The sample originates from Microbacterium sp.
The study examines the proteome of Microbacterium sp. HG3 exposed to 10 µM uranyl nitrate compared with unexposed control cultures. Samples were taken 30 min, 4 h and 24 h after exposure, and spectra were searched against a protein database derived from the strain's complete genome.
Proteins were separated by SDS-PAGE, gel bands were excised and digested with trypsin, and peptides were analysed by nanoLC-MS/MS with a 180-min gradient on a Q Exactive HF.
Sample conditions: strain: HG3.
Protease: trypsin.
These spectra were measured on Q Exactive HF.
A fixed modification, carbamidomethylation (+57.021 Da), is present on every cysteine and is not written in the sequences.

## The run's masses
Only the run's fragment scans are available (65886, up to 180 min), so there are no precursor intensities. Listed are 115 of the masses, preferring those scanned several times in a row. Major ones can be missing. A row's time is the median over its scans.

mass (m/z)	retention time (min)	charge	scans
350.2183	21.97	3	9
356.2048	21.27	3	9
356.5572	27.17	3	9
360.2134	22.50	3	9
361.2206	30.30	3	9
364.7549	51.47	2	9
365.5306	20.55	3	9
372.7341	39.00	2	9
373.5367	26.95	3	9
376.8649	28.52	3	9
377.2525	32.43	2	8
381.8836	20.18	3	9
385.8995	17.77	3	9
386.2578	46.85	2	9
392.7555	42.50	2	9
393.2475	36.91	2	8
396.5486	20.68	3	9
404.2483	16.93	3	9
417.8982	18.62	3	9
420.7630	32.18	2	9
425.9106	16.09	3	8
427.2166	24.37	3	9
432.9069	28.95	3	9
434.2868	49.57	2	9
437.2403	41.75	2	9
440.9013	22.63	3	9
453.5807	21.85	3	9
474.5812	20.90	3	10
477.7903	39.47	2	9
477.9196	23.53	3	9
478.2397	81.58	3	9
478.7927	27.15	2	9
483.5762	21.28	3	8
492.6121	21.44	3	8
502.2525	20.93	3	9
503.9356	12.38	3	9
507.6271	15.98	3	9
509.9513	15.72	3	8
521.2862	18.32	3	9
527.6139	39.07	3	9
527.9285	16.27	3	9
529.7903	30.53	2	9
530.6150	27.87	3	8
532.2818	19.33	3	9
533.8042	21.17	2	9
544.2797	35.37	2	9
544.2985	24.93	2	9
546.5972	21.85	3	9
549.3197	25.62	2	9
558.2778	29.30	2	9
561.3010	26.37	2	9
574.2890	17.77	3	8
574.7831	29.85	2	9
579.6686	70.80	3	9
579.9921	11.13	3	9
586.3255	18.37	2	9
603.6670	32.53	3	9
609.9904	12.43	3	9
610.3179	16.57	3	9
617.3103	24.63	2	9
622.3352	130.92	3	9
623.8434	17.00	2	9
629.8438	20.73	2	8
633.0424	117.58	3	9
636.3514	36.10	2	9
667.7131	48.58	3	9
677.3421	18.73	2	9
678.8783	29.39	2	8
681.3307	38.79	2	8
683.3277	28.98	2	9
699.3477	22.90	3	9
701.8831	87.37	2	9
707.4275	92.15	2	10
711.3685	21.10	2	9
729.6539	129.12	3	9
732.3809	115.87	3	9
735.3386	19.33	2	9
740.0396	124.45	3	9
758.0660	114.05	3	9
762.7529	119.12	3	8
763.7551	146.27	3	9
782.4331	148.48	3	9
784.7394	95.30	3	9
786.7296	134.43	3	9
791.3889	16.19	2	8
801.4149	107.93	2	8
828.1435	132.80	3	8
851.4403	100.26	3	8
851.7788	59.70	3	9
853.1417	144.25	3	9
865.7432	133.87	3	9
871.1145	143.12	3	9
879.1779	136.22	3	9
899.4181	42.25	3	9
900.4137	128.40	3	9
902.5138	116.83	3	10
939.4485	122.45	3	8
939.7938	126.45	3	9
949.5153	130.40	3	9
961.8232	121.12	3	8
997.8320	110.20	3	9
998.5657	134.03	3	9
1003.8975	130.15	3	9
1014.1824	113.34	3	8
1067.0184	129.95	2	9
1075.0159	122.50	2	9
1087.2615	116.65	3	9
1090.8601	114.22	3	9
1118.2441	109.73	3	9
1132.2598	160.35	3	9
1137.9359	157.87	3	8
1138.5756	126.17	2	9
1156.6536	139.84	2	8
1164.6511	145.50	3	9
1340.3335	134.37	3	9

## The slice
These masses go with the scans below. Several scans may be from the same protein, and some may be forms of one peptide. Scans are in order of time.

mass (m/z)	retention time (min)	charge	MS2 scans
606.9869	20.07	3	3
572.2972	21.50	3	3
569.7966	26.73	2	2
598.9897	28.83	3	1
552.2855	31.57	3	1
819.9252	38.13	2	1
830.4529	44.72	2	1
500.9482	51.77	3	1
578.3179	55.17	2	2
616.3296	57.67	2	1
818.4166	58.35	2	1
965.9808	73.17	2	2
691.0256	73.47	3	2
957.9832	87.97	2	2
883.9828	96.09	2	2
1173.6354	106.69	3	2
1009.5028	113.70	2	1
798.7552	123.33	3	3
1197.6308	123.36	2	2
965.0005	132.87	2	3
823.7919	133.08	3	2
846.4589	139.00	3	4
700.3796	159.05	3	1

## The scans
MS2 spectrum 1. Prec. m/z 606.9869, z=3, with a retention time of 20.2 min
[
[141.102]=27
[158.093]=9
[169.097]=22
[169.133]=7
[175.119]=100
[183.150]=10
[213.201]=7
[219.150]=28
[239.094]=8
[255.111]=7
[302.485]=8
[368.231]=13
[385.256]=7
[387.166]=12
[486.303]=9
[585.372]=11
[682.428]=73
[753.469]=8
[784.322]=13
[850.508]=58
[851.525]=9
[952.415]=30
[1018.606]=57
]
Annotated peaks: 175.12 -> y1 +R, 385.26 -> y3 +PL, 486.30 -> y4 +T, 585.37 -> y5 +V, 682.43 -> y6 +P, 753.47 -> y7 +A, 850.51 -> y8 +P, 1018.61 -> y10 +PA, 387.17 -> b3 +DRD, 158.09 -> y1-NH3, 368.23 -> y3-NH3, 255.11 -> b2-NH3, 784.32 -> b6-NH3, 952.42 -> b8-NH3, 141.10 -> int PA-CO, 169.10 -> int PA
Possible identities: {"DRDREEPAPAPVTPLR": "confident"}
From: Cell division protein SepF (sepF, A0ACD4BAF6, Microbacterium maritypicum)

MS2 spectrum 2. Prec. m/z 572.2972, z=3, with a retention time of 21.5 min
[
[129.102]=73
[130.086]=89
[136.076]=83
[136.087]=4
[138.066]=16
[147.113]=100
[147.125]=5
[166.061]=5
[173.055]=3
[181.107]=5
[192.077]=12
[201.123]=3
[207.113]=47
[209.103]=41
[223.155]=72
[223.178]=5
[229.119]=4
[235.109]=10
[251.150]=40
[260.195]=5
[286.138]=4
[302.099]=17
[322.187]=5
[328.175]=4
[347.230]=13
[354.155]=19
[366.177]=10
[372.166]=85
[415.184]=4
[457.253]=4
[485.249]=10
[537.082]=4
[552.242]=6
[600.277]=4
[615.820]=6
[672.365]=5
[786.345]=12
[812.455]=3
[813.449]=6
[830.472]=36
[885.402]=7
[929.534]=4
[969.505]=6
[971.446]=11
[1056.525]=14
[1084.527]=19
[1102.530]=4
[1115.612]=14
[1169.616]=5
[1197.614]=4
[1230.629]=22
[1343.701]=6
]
Annotated peaks: 147.11 -> y1 +K, 260.20 -> y2 +L, 347.23 -> y3 +S, 830.47 -> y7, 929.53 -> y8 +V, 1115.61 -> y10 +GE, 1230.63 -> y11 +D, 615.82 -> y11 2+, 1343.70 -> y12 +I, 672.37 -> y12 2+, 235.11 -> b2 +YA, 372.17 -> b3 +H, 485.25 -> b4 +I, 600.28 -> b5 +D, 786.35 -> b7 +GE, 885.40 -> b8 +V, 129.10 -> y1-H2O, 130.09 -> y1-NH3, 812.46 -> y7-H2O, 813.45 -> y7-NH3, 354.16 -> b3-H2O, 207.11 -> a2, 457.25 -> a4, 173.06 -> int DG, 181.11 -> int AH-CO, 201.12 -> int SL, 209.10 -> int AH, 223.16 -> int HI-CO, 229.12 -> int ID, 251.15 -> int HI, 286.14 -> int IDG, 302.10 -> int DGE, 322.19 -> int AHI, 366.18 -> int HID, 415.18 -> int IDGE, 136.08 -> immonium Y
Possible identities: {"YAHIDGEVPRTESLK": "confident"}

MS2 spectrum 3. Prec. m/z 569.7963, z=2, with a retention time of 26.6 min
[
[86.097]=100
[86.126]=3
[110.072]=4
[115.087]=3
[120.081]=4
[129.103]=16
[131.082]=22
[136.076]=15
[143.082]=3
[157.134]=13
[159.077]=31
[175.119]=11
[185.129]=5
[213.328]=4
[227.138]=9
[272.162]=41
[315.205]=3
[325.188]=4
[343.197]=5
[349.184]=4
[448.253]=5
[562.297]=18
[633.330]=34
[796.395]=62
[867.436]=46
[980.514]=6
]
Annotated peaks: 175.12 -> y1 +R, 349.18 -> y3 +SS, 448.25 -> y4 +V, 562.30 -> y5 +N, 633.33 -> y6 +A, 796.40 -> y7 +Y, 867.44 -> y8 +A, 980.51 -> y9 +L, 159.08 -> b2 +SA, 272.16 -> b3 +L, 343.20 -> b4 +A, 325.19 -> b4-H2O, 131.08 -> a2, 315.21 -> a4, 157.13 -> int AL-CO, 185.13 -> int AL, 86.10 -> immonium L/I, 136.08 -> immonium Y
Possible identities: {"SALAYANVSSR": "confident"}
From: non-specific protein-tyrosine kinase (F6W70_12350, A0AAD3ZXN1, Microbacterium maritypicum)

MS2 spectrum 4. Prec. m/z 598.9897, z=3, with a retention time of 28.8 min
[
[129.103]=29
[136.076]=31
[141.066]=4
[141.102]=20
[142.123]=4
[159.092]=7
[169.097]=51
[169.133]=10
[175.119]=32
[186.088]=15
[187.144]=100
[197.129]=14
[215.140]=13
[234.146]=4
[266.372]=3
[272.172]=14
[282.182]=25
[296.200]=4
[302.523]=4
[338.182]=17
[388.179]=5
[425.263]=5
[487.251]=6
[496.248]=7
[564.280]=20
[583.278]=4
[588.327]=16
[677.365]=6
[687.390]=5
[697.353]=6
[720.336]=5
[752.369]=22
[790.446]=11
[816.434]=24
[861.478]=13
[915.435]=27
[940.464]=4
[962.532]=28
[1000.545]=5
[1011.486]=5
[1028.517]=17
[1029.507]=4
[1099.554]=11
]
Annotated peaks: 175.12 -> y1 +R, 338.18 -> y2 +Y, 564.28 -> y4 +PE, 677.37 -> y5 +L, 790.45 -> y6 +L, 861.48 -> y7 +A, 962.53 -> y8 +T, 496.25 -> b4, 583.28 -> b5 +S, 720.34 -> b6 +H, 136.08 -> immonium Y
Possible identities: {"RAMHSHITALLPEYR": "fairly confident"}
From: N-acetyltransferase domain-containing protein (MLI01_30640, A0A4Y4BBH0, Microbacterium maritypicum)

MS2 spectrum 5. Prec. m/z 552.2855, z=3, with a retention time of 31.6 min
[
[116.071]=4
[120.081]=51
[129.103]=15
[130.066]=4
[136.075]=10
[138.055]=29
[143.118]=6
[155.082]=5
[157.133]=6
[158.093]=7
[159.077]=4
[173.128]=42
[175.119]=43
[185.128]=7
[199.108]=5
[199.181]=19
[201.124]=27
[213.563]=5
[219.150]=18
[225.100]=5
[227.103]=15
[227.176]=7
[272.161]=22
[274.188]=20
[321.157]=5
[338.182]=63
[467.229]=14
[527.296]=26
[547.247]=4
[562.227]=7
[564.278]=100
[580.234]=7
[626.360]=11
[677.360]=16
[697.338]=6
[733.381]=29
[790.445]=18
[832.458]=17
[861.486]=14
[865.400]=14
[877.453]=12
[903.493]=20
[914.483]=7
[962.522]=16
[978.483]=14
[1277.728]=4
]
Compared with scan 4, the neutral mass is about 140.11 Da lighter. The peaks in common include scan 4's y1, y2, y4, y5, y6, y7 and y8. Moved by the same mass: that scan's b6 to 580.23 (b5 here).
Annotated peaks: 175.12 -> y1 +R, 338.18 -> y2 +Y, 467.23 -> y3 +E, 564.28 -> y4 +P, 677.36 -> y5 +L, 790.45 -> y6 +L, 861.49 -> y7 +A, 962.52 -> y8 +T, 580.23 -> b5, 865.40 -> b8 +ITA, 978.48 -> b9 +L, 158.09 -> y1-NH3, 321.16 -> y2-NH3, 547.25 -> y4-NH3, 155.08 -> b2-CH4SO, 914.48 -> b9-CH4SO, 157.13 -> int AL-CO, 185.13 -> int AL, 199.11 -> int PE-CO, 199.18 -> int LL-CO, 225.10 -> int HS, 227.10 -> int PE, 227.18 -> int LL, 136.08 -> immonium Y
Possible identities: {"AM(ox)HSHITALLPEYR": "confident"}
From: N-acetyltransferase domain-containing protein (MLI01_30640, A0A4Y4BBH0, Microbacterium maritypicum)

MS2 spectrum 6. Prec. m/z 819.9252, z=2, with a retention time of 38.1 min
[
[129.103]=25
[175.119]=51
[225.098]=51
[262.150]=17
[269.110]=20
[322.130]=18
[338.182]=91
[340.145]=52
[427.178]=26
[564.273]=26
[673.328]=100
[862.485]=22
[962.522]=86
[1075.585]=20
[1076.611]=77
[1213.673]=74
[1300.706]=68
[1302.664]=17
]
Against scan 5, this peptide measures about 16.00 Da lighter. The peaks in common include that scan's y1, y2, y4 and y8.
Annotated peaks: 175.12 -> y1 +R, 338.18 -> y2 +Y, 564.27 -> y4 +PE, 962.52 -> y8, 340.15 -> b3 +AMH, 427.18 -> b4 +S, 1075.59 -> b10, 322.13 -> b3-H2O, 225.10 -> int HS
Possible identities: {"AMHSHITALLPEYR": "fairly confident"}
From: N-acetyltransferase domain-containing protein (MLI01_30640, A0A4Y4BBH0, Microbacterium maritypicum)

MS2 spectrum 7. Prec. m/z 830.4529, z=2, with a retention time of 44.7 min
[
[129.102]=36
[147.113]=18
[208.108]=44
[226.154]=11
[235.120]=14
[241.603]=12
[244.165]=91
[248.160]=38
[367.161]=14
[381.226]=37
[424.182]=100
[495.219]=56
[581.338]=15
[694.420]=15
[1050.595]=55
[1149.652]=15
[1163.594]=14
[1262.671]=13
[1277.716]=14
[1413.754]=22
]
Annotated peaks: 147.11 -> y1 +K, 244.17 -> y2 +P, 381.23 -> y3 +H, 581.34 -> y5 +TV, 694.42 -> y6 +L, 129.10 -> y1-H2O, 226.15 -> y2-H2O, 208.11 -> b2-H2O, 367.16 -> b4-NH3, 424.18 -> b5-NH3, 1163.59 -> b12-NH3, 1262.67 -> b13-NH3, 235.12 -> int HP
Possible identities: {"QPSAGPVSEILTVHPK": "fairly confident"}
From: a variant or close relative of Cell division protein SepF (sepF, A0ACD4BAF6, Microbacterium maritypicum)

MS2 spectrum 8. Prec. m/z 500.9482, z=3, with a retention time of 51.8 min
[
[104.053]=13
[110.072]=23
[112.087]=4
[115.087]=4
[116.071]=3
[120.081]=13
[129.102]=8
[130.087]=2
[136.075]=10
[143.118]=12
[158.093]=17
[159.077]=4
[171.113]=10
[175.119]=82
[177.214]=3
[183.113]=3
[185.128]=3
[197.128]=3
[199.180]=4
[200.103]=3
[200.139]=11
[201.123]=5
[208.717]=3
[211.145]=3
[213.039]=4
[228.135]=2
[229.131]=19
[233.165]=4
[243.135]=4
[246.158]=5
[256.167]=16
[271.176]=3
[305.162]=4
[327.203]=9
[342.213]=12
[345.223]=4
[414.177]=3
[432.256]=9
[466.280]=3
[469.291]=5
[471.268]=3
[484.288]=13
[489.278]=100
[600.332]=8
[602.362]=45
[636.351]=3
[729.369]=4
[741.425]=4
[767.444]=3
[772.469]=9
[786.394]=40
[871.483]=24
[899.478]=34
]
Annotated peaks: 175.12 -> y1 +R, 345.22 -> y3 +GL, 432.26 -> y4 +S, 489.28 -> y5 +G, 602.36 -> y6 +L, 772.47 -> y8 +GL, 469.29 -> b4, 600.33 -> b5 +M, 729.37 -> b6 +E, 786.39 -> b7 +G, 899.48 -> b8 +L, 158.09 -> y1-NH3, 271.18 -> y2-NH3, 471.27 -> y5-H2O, 871.48 -> a8, 143.12 -> int GL-CO, 171.11 -> int GL, 200.10 -> int AQ, 104.05 -> immonium M, 112.09 -> immonium R-NH3
Possible identities: {"LRAQMEGLLGSGLR": "confident"}
From: N-acetyltransferase domain-containing protein (MLI01_30640, A0A4Y4BBH0, Microbacterium maritypicum)

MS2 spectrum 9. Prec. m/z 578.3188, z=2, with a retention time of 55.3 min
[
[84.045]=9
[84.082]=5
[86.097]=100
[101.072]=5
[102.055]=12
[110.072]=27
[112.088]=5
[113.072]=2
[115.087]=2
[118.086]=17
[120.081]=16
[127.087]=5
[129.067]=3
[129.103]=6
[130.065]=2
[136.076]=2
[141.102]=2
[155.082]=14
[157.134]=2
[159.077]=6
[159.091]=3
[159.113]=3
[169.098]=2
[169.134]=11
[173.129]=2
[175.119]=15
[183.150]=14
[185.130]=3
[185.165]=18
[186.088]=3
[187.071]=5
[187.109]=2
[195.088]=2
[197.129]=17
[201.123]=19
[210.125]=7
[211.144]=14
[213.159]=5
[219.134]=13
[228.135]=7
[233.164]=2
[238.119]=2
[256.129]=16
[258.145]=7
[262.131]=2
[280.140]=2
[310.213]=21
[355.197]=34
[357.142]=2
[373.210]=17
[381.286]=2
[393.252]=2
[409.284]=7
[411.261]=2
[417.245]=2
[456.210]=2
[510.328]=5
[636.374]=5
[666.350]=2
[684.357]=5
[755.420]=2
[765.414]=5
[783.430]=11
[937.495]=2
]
Annotated peaks: 118.09 -> y1 +V, 219.13 -> y2 +T, 373.21 -> y4 +PG, 197.13 -> b2 +VP, 310.21 -> b3 +I, 409.28 -> b4 +V, 510.33 -> b5 +T, 783.43 -> b8 +GSE, 937.50 -> b10 +PG, 201.12 -> y2-H2O, 258.15 -> y3-H2O, 355.20 -> y4-H2O, 636.37 -> b7-H2O, 765.41 -> b8-H2O, 169.13 -> a2, 381.29 -> a4, 127.09 -> int PG-CO, 155.08 -> int PG, 159.08 -> int TG, 183.15 -> int PI-CO, 185.17 -> int IV-CO, 211.14 -> int PI, 213.16 -> int IV, 238.12 -> int PGT-H2O, 256.13 -> int PGT, 411.26 -> int PIVT, 84.05 -> immonium E-H2O, 86.10 -> immonium L/I, 102.06 -> immonium E
Possible identities: {"VPIVTGSEPGTV": "confident"}

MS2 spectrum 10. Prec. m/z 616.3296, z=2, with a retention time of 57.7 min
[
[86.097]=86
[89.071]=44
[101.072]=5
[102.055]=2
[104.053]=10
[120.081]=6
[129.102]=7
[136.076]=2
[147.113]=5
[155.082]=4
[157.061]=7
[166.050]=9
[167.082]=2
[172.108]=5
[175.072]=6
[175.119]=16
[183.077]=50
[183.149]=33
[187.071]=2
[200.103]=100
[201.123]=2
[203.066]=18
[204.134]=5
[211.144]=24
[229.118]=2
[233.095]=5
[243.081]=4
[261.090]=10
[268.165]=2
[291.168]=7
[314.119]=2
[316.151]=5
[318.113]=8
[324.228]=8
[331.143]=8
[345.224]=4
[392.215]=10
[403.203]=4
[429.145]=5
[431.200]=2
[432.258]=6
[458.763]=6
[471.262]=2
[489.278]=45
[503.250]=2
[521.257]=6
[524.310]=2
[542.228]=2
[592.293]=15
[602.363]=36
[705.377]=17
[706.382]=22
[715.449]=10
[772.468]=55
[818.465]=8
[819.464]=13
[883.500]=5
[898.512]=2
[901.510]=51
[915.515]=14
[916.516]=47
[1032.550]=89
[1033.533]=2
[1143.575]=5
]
Against scan 8, the neutral mass is about 269.18 Da lighter. The peaks in common include scan 8's y1, y3, y4, y5, y6 and y8.
Annotated peaks: 175.12 -> y1 +R, 345.22 -> y3 +GL, 432.26 -> y4 +S, 489.28 -> y5 +G, 602.36 -> y6 +L, 715.45 -> y7 +L, 772.47 -> y8 +G, 901.51 -> y9 +E, 1032.55 -> y10 +M, 200.10 -> b2 +AQ, 331.14 -> b3 +M, 883.50 -> y9-H2O, 1143.58 -> y11-NH3, 183.08 -> b2-NH3, 314.12 -> b3-NH3, 172.11 -> a2, 187.07 -> int EG, 233.10 -> int ME-CO, 243.08 -> int ME-H2O, 261.09 -> int ME, 318.11 -> int MEG, 86.10 -> immonium L/I, 101.07 -> immonium Q, 102.06 -> immonium E, 104.05 -> immonium M
Possible identities: {"AQMEGLLGSGLR": "confident"}
From: N-acetyltransferase domain-containing protein (MLI01_30640, A0A4Y4BBH0, Microbacterium maritypicum)
Another precursor seems to contribute: SDLPLLAETSGK (2+), giving 147.11 -> y1, 203.07 -> b2, 204.13 -> y2, 291.17 -> y3, 316.15 -> b3, 392.22 -> y4, 521.26 -> y5, 592.29 -> y6, 705.38 -> y7, 818.47 -> y8, 915.52 -> y9

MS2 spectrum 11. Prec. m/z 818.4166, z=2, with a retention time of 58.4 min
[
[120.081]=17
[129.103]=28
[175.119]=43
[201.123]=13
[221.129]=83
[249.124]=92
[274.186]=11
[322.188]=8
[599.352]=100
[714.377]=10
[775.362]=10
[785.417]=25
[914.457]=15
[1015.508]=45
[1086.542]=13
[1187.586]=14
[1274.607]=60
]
Annotated peaks: 175.12 -> y1 +R, 274.19 -> y2 +V, 599.35 -> y5 +PVE, 714.38 -> y6 +D, 785.42 -> y7 +A, 914.46 -> y8 +E, 1015.51 -> y9 +T, 1086.54 -> y10 +A, 1187.59 -> y11 +T, 1274.61 -> y12 +S, 249.12 -> b2 +TF, 221.13 -> a2, 201.12 -> int IS, 120.08 -> immonium F
Possible identities: {"TFISTATEADPVEVR": "confident"}

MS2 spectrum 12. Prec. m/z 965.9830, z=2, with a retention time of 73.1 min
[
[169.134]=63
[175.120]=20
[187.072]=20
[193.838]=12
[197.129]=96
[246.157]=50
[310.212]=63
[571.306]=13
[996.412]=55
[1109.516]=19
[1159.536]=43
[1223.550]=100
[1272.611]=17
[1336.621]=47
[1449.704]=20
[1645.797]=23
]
Annotated peaks: 175.12 -> y1 +R, 246.16 -> y2 +A, 996.41 -> y9, 1223.55 -> y11 +NL, 1336.62 -> y12 +I, 1449.70 -> y13 +I, 187.07 -> b2 +EG, 1159.54 -> y11-CH4SO, 169.13 -> int VP-CO, 197.13 -> int VP, 310.21 -> int PVI
Possible identities: {"EGVPVIINLSQM(ox)SDADAR": "fairly confident"}
From: Cell division protein SepF (sepF, A0ACD4BAF6, Microbacterium maritypicum)

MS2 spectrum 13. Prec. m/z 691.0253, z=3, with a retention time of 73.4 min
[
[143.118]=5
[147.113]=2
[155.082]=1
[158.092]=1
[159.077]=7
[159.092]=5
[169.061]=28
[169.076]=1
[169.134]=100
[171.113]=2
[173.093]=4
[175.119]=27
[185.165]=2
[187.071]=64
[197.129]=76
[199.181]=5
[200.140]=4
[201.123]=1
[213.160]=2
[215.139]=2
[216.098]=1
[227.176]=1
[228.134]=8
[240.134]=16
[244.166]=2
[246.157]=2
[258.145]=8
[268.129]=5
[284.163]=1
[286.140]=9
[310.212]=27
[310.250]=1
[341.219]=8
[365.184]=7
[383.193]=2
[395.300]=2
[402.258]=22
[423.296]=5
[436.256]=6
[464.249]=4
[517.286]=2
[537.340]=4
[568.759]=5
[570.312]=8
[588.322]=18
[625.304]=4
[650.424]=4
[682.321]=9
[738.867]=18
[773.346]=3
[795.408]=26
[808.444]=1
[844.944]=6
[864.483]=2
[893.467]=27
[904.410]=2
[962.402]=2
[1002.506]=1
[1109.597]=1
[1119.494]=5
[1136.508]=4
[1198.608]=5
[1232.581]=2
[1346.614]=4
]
Against scan 12, this peptide measures about 140.10 Da heavier. Shared peaks include that scan's b2 and y1. Shifted by that mass: that scan's y9 to 1136.51 (y10 here).
Annotated peaks: 175.12 -> y1 +R, 402.26 -> y3 +AR, 517.29 -> y4 +D, 588.32 -> y5 +A, 1136.51 -> y10, 568.76 -> y10 2+, 625.30 -> y11 2+ +L, 682.32 -> y12 2+ +N, 738.87 -> y13 2+ +I, 795.41 -> y14 2+ +I, 844.94 -> y15 2+ +V, 893.47 -> y16 2+ +P, 187.07 -> b2 +EG, 286.14 -> b3 +V, 383.19 -> b4 +P, 158.09 -> y1-NH3, 570.31 -> y5-H2O, 1119.49 -> y10-NH3, 1232.58 -> y11-NH3, 1346.61 -> y12-NH3, 169.06 -> b2-H2O, 268.13 -> b3-H2O, 365.18 -> b4-H2O, 464.25 -> b5-H2O, 159.08 -> a2, 258.15 -> a3, 169.13 -> int VP-CO, 185.17 -> int VI-CO, 197.13 -> int VP, 199.18 -> int II-CO, 200.14 -> int IN-CO, 201.12 -> int LS, 213.16 -> int VI, 216.10 -> int SQ, 227.18 -> int II, 228.13 -> int IN, 310.21 -> int PVI, 341.22 -> int IIN, 423.30 -> int PVII, 537.34 -> int PVIIN, 650.42 -> int PVIINL
Possible identities: {"EGVPVIINLSQMSDADARR": "confident"}
From: Cell division protein SepF (sepF, A0ACD4BAF6, Microbacterium maritypicum)

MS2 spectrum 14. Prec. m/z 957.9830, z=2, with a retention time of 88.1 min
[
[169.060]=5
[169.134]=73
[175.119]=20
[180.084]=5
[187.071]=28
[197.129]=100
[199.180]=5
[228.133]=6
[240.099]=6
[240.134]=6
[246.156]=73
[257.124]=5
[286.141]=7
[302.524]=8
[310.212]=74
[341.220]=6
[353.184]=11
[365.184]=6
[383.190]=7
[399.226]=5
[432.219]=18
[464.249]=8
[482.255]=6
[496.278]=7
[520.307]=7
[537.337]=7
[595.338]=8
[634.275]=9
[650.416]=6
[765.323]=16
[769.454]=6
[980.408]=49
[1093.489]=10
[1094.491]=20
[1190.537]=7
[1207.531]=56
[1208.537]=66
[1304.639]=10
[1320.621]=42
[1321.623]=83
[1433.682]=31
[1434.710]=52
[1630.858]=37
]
Compared with scan 12, this peptide measures about 16.00 Da lighter. Shared peaks include that scan's b2, y1 and y2. Shifted by that mass: scan 12's y9 to 980.41, y11 to 1207.53, y12 to 1320.62, y13 to 1433.68.
Annotated peaks: 175.12 -> y1 +R, 246.16 -> y2 +A, 432.22 -> y4 +AD, 634.28 -> y6 +SD, 765.32 -> y7 +M, 980.41 -> y9 +SQ, 1093.49 -> y10 +L, 1207.53 -> y11 +N, 1320.62 -> y12 +I, 1433.68 -> y13 +I, 187.07 -> b2 +EG, 286.14 -> b3 +V, 383.19 -> b4 +P, 482.26 -> b5 +V, 595.34 -> b6 +I, 169.06 -> b2-H2O, 365.18 -> b4-H2O, 464.25 -> b5-H2O, 310.21 -> int PVI, 537.34 -> int PVIIN, 1208.54 -> y11 M+1
Possible identities: {"EGVPVIINLSQMSDADAR": "confident"}
From: Cell division protein SepF (sepF, A0ACD4BAF6, Microbacterium maritypicum)

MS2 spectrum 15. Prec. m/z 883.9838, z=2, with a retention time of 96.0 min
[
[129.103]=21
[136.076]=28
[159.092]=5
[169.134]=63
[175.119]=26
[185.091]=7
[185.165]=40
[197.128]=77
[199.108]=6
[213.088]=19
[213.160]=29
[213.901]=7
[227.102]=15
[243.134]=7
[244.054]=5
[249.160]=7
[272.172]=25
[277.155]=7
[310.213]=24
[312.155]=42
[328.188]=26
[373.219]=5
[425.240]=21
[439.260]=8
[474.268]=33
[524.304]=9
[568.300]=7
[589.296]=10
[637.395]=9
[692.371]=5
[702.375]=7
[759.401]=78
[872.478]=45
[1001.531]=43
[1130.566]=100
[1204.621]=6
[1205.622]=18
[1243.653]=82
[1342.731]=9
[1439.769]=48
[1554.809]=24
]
Annotated peaks: 175.12 -> y1 +R, 272.17 -> y2 +P, 373.22 -> y3 +T, 474.27 -> y4 +T, 589.30 -> y5 +D, 702.38 -> y6 +L, 759.40 -> y7 +G, 872.48 -> y8 +L, 1001.53 -> y9 +E, 1130.57 -> y10 +E, 1243.65 -> y11 +I, 1342.73 -> y12 +V, 1439.77 -> y13 +P, 1554.81 -> y14 +D, 213.16 -> b2 +VL, 328.19 -> b3 +D, 425.24 -> b4 +P, 524.30 -> b5 +V, 637.40 -> b6 +I, 185.17 -> a2, 169.13 -> int PV-CO, 185.09 -> int DP-CO, 197.13 -> int PV, 199.11 -> int TP, 213.09 -> int DP, 243.13 -> int IE, 310.21 -> int PVI, 312.16 -> int DPV, 568.30 -> int PVIEE
Possible identities: {"VLDPVIEELGLDTTPR": "confident"}
From: non-specific protein-tyrosine kinase (F6W70_12350, A0AAD3ZXN1, Microbacterium maritypicum)

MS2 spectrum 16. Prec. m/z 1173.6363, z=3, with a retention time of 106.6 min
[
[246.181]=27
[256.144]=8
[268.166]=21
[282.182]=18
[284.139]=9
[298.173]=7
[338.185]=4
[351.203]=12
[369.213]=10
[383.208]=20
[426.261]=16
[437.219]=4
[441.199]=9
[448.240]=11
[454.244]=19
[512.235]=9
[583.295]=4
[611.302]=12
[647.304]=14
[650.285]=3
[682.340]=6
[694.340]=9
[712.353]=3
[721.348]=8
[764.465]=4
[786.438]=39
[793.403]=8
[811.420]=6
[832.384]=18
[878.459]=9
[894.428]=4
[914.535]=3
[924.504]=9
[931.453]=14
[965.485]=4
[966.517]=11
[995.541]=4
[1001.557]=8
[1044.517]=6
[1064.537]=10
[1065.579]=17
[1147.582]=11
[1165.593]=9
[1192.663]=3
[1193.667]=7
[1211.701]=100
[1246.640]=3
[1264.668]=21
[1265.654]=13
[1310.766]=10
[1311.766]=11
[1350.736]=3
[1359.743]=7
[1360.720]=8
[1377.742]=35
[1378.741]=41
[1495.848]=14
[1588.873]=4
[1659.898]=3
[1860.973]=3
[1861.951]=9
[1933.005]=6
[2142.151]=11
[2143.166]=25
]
Annotated peaks: 246.18 -> y2 +VK, 448.24 -> y4 +SD, 786.44 -> y8, 914.54 -> y9 +K, 1001.56 -> y10 +S, 1211.70 -> y12 +PL, 1310.77 -> y13 +V, 1495.85 -> y15 +GQ, 1860.97 -> y18 +SYD, 966.52 -> y19 2+ +A, 2142.15 -> y21 +PL, 284.14 -> b2 +WP, 383.21 -> b3 +V, 454.24 -> b4 +A, 894.43 -> b8, 965.49 -> b9 +A, 1064.54 -> b10 +V, 1165.59 -> b11 +T, 1264.67 -> b12 +V, 1377.74 -> b13 +I, 1193.67 -> y12-H2O, 878.46 -> y17-H2O 2+, 1147.58 -> b11-H2O, 1246.64 -> b12-H2O, 1359.74 -> b13-H2O, 256.14 -> a2, 268.17 -> int PVA, 282.18 -> int PLA, 369.21 -> int PLAS, 441.20 -> int PDLD, 512.24 -> int PDLDA, 611.30 -> int PDLDAV, 647.30 -> int PLASYD, 1311.77 -> y13 M+1, 1378.74 -> b13 M+1, 2143.17 -> y21 M+1
Possible identities: {"WPVAPDLDAVTVIPLASYDGQVPLSKPAAVSDVK": "confident"}

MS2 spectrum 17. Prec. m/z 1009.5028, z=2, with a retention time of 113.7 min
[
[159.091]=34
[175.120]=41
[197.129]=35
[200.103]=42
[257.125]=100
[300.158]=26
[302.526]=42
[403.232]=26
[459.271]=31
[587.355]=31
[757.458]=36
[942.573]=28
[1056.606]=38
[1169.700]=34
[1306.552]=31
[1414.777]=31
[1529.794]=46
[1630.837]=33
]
Annotated peaks: 175.12 -> y1 +R, 403.23 -> y3 +VE, 587.36 -> y5 +AL, 757.46 -> y7 +AV, 1056.61 -> y10 +DAL, 1169.70 -> y11 +L, 200.10 -> b2 +AQ, 257.13 -> b3 +G, 300.16 -> int LDA
Possible identities: {"AQGMTDDELDALAVALVER isolated at M+1": "fairly confident"}

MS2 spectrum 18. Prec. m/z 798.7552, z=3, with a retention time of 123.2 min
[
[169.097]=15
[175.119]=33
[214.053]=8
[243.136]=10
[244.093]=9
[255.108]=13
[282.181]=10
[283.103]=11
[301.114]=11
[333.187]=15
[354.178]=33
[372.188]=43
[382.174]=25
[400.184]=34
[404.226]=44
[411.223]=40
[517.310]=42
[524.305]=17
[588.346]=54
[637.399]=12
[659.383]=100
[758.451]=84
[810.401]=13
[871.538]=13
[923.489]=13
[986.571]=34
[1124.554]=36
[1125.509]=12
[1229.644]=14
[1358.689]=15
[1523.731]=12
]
Annotated peaks: 175.12 -> y1 +R, 333.19 -> y3 +SA, 404.23 -> y4 +A, 517.31 -> y5 +L, 588.35 -> y6 +A, 659.38 -> y7 +A, 758.45 -> y8 +V, 871.54 -> y9 +I, 986.57 -> y10 +D, 1229.64 -> y12 +NE, 1358.69 -> y13 +E, 244.09 -> b3 +EGG, 301.11 -> b4 +G, 400.18 -> b5 +V, 810.40 -> b9, 923.49 -> b10 +L, 1523.73 -> b15, 283.10 -> b4-H2O, 382.17 -> b5-H2O, 372.19 -> a5, 169.10 -> int PA, 243.14 -> int IE, 282.18 -> int PAI, 411.22 -> int PAIE, 524.31 -> int PAIEL
Possible identities: {"EGGGVPAIELIENEDIVAALASAR": "confident"}

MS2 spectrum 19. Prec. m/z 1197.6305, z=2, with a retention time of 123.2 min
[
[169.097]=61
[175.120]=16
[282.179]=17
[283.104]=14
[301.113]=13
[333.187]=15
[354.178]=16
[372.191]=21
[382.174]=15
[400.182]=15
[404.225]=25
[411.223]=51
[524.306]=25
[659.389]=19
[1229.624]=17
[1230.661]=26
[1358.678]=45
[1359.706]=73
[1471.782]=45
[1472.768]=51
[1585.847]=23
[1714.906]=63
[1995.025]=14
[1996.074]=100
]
Same neutral mass as scan 18, in a different charge state and at about the same time. The peaks in common include that scan's b4, b5, y1, y3, y4, y7, y12 and y13.
Annotated peaks: 175.12 -> y1 +R, 333.19 -> y3 +SA, 404.23 -> y4 +A, 659.39 -> y7 +AAL, 1229.62 -> y12, 1358.68 -> y13 +E, 1471.78 -> y14 +I, 301.11 -> b4, 400.18 -> b5 +V, 283.10 -> b4-H2O, 382.17 -> b5-H2O, 282.18 -> int PAI, 411.22 -> int PAIE, 524.31 -> int PAIEL
Possible identities: {"EGGGVPAIELIENEDIVAALASAR": "fairly confident"}

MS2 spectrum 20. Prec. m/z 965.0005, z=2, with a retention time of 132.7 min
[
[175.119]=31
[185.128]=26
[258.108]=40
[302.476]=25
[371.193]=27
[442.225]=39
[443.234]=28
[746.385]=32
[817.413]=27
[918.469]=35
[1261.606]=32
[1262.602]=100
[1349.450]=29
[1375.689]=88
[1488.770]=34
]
Annotated peaks: 175.12 -> y1 +R, 746.39 -> y8, 817.41 -> y9 +A, 918.47 -> y10 +T, 1261.61 -> y13 +DEV, 258.11 -> b3 +ADA, 371.19 -> b4 +L, 442.23 -> b5 +A, 185.13 -> int AL
Possible identities: {"ADALALIDEVTAAAAEAASR": "fairly confident"}

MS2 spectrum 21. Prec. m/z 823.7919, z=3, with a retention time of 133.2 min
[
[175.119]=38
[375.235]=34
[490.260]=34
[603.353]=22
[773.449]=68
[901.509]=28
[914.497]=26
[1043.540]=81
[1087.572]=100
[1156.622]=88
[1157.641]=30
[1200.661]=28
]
Annotated peaks: 175.12 -> y1 +R, 375.24 -> y3 +SI, 490.26 -> y4 +D, 603.35 -> y5 +L, 773.45 -> y7 +GL, 901.51 -> y8 +Q, 1087.57 -> y10 +DA, 1200.66 -> y11 +L, 914.50 -> b8, 1043.54 -> b9 +E, 1156.62 -> b10 +L
Possible identities: {"TIRDLDTVELILDAQGLLDSIR": "confident"}
From: N-acetyltransferase domain-containing protein (MLI01_30640, A0A4Y4BBH0, Microbacterium maritypicum)

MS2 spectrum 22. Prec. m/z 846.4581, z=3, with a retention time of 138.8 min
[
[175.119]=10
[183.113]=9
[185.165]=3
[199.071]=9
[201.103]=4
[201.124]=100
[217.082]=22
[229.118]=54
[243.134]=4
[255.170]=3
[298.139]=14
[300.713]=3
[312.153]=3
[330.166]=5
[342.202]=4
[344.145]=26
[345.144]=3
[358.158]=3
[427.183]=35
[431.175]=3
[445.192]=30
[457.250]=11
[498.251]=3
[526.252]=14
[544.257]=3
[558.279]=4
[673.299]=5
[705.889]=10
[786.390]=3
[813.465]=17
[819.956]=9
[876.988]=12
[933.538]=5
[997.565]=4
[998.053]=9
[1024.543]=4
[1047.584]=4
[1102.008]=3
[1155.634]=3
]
Annotated peaks: 175.12 -> y1 +R, 457.25 -> y4 +GPQ, 813.47 -> y7 +SIR, 705.89 -> y13 2+, 819.96 -> y15 2+ +LD, 997.57 -> y18 2+ +ELI, 229.12 -> b2 +DL, 344.15 -> b3 +D, 445.19 -> b4 +T, 544.26 -> b5 +V, 673.30 -> b6 +E, 786.39 -> b7 +L, 1024.54 -> y9-NH3, 427.18 -> b4-H2O, 526.25 -> b5-H2O, 201.12 -> a2, 199.07 -> int DT-H2O, 217.08 -> int DT, 243.13 -> int EL, 312.15 -> int LDT-H2O, 330.17 -> int LDT, 342.20 -> int VEL
Possible identities: {"DLDTVELILDAQGLLDSIRGPQR": "confident"}
From: N-acetyltransferase domain-containing protein (MLI01_30640, A0A4Y4BBH0, Microbacterium maritypicum)

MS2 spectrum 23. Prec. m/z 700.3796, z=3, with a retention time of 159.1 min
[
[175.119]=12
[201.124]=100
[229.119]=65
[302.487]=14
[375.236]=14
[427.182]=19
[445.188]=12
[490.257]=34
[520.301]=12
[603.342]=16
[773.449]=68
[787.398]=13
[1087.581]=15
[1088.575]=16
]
Compared with scan 21, this peptide measures about 370.24 Da lighter. Shared peaks include scan 21's y1, y3, y4, y5, y7 and y10.
Annotated peaks: 175.12 -> y1 +R, 375.24 -> y3 +SI, 490.26 -> y4 +D, 603.34 -> y5 +L, 773.45 -> y7 +GL, 1087.58 -> y10 +DAQ, 229.12 -> b2 +DL, 445.19 -> b4 +DT, 427.18 -> b4-H2O, 201.12 -> a2, 1088.58 -> y10 M+1
Possible identities: {"DLDTVELILDAQGLLDSIR": "fairly confident"}
From: N-acetyltransferase domain-containing protein (MLI01_30640, A0A4Y4BBH0, Microbacterium maritypicum)

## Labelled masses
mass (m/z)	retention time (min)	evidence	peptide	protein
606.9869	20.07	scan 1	DRDREEPAPAPVTPLR	sepF
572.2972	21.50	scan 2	YAHIDGEVPRTESLK	-
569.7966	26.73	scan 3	SALAYANVSSR	non-specific protein-tyrosine kinase (A0AAD3ZXN1)
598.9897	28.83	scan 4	RAMHSHITALLPEYR	N-acetyltransferase domain-containing protein (A0A4Y4BBH0)
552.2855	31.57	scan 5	AM(ox)HSHITALLPEYR	N-acetyltransferase domain-containing protein (A0A4Y4BBH0)
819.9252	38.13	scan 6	AMHSHITALLPEYR	N-acetyltransferase domain-containing protein (A0A4Y4BBH0)
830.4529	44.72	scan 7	QPSAGPVSEILTVHPK	a variant or close relative of sepF
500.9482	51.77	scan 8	LRAQMEGLLGSGLR	N-acetyltransferase domain-containing protein (A0A4Y4BBH0)
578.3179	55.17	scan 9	VPIVTGSEPGTV	-
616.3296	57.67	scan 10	AQMEGLLGSGLR	N-acetyltransferase domain-containing protein (A0A4Y4BBH0)
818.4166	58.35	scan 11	TFISTATEADPVEVR	-
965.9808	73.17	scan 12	EGVPVIINLSQM(ox)SDADAR	sepF
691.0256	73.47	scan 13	EGVPVIINLSQMSDADARR	sepF
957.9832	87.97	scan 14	EGVPVIINLSQMSDADAR	sepF
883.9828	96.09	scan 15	VLDPVIEELGLDTTPR	non-specific protein-tyrosine kinase (A0AAD3ZXN1)
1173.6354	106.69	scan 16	WPVAPDLDAVTVIPLASYDGQVPLSKPAAVSDVK	-
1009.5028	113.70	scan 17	AQGMTDDELDALAVALVER isolated at M+1	-
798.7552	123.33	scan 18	EGGGVPAIELIENEDIVAALASAR	-
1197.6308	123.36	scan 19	EGGGVPAIELIENEDIVAALASAR	-
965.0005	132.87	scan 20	ADALALIDEVTAAAAEAASR	-
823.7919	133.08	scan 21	TIRDLDTVELILDAQGLLDSIR	N-acetyltransferase domain-containing protein (A0A4Y4BBH0)
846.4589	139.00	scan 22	DLDTVELILDAQGLLDSIRGPQR	N-acetyltransferase domain-containing protein (A0A4Y4BBH0)
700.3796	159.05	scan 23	DLDTVELILDAQGLLDSIR	N-acetyltransferase domain-containing protein (A0A4Y4BBH0)

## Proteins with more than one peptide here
- Scans 1, 7, 12, 13 and 14: 4 peptides of Cell division protein SepF (sepF, A0ACD4BAF6, Microbacterium maritypicum) or of its close relatives.
- Scans 3 and 15: 2 peptides of non-specific protein-tyrosine kinase (F6W70_12350, A0AAD3ZXN1, Microbacterium maritypicum). These scans cover residues 86-101 and 255-265 of its 450 residues.
- Scans 4, 5, 6, 8, 10, 21, 22 and 23: 7 peptides of N-acetyltransferase domain-containing protein (MLI01_30640, A0A4Y4BBH0, Microbacterium maritypicum). These scans cover residues 21-46, 90-104 and 220-233 of its 247 residues.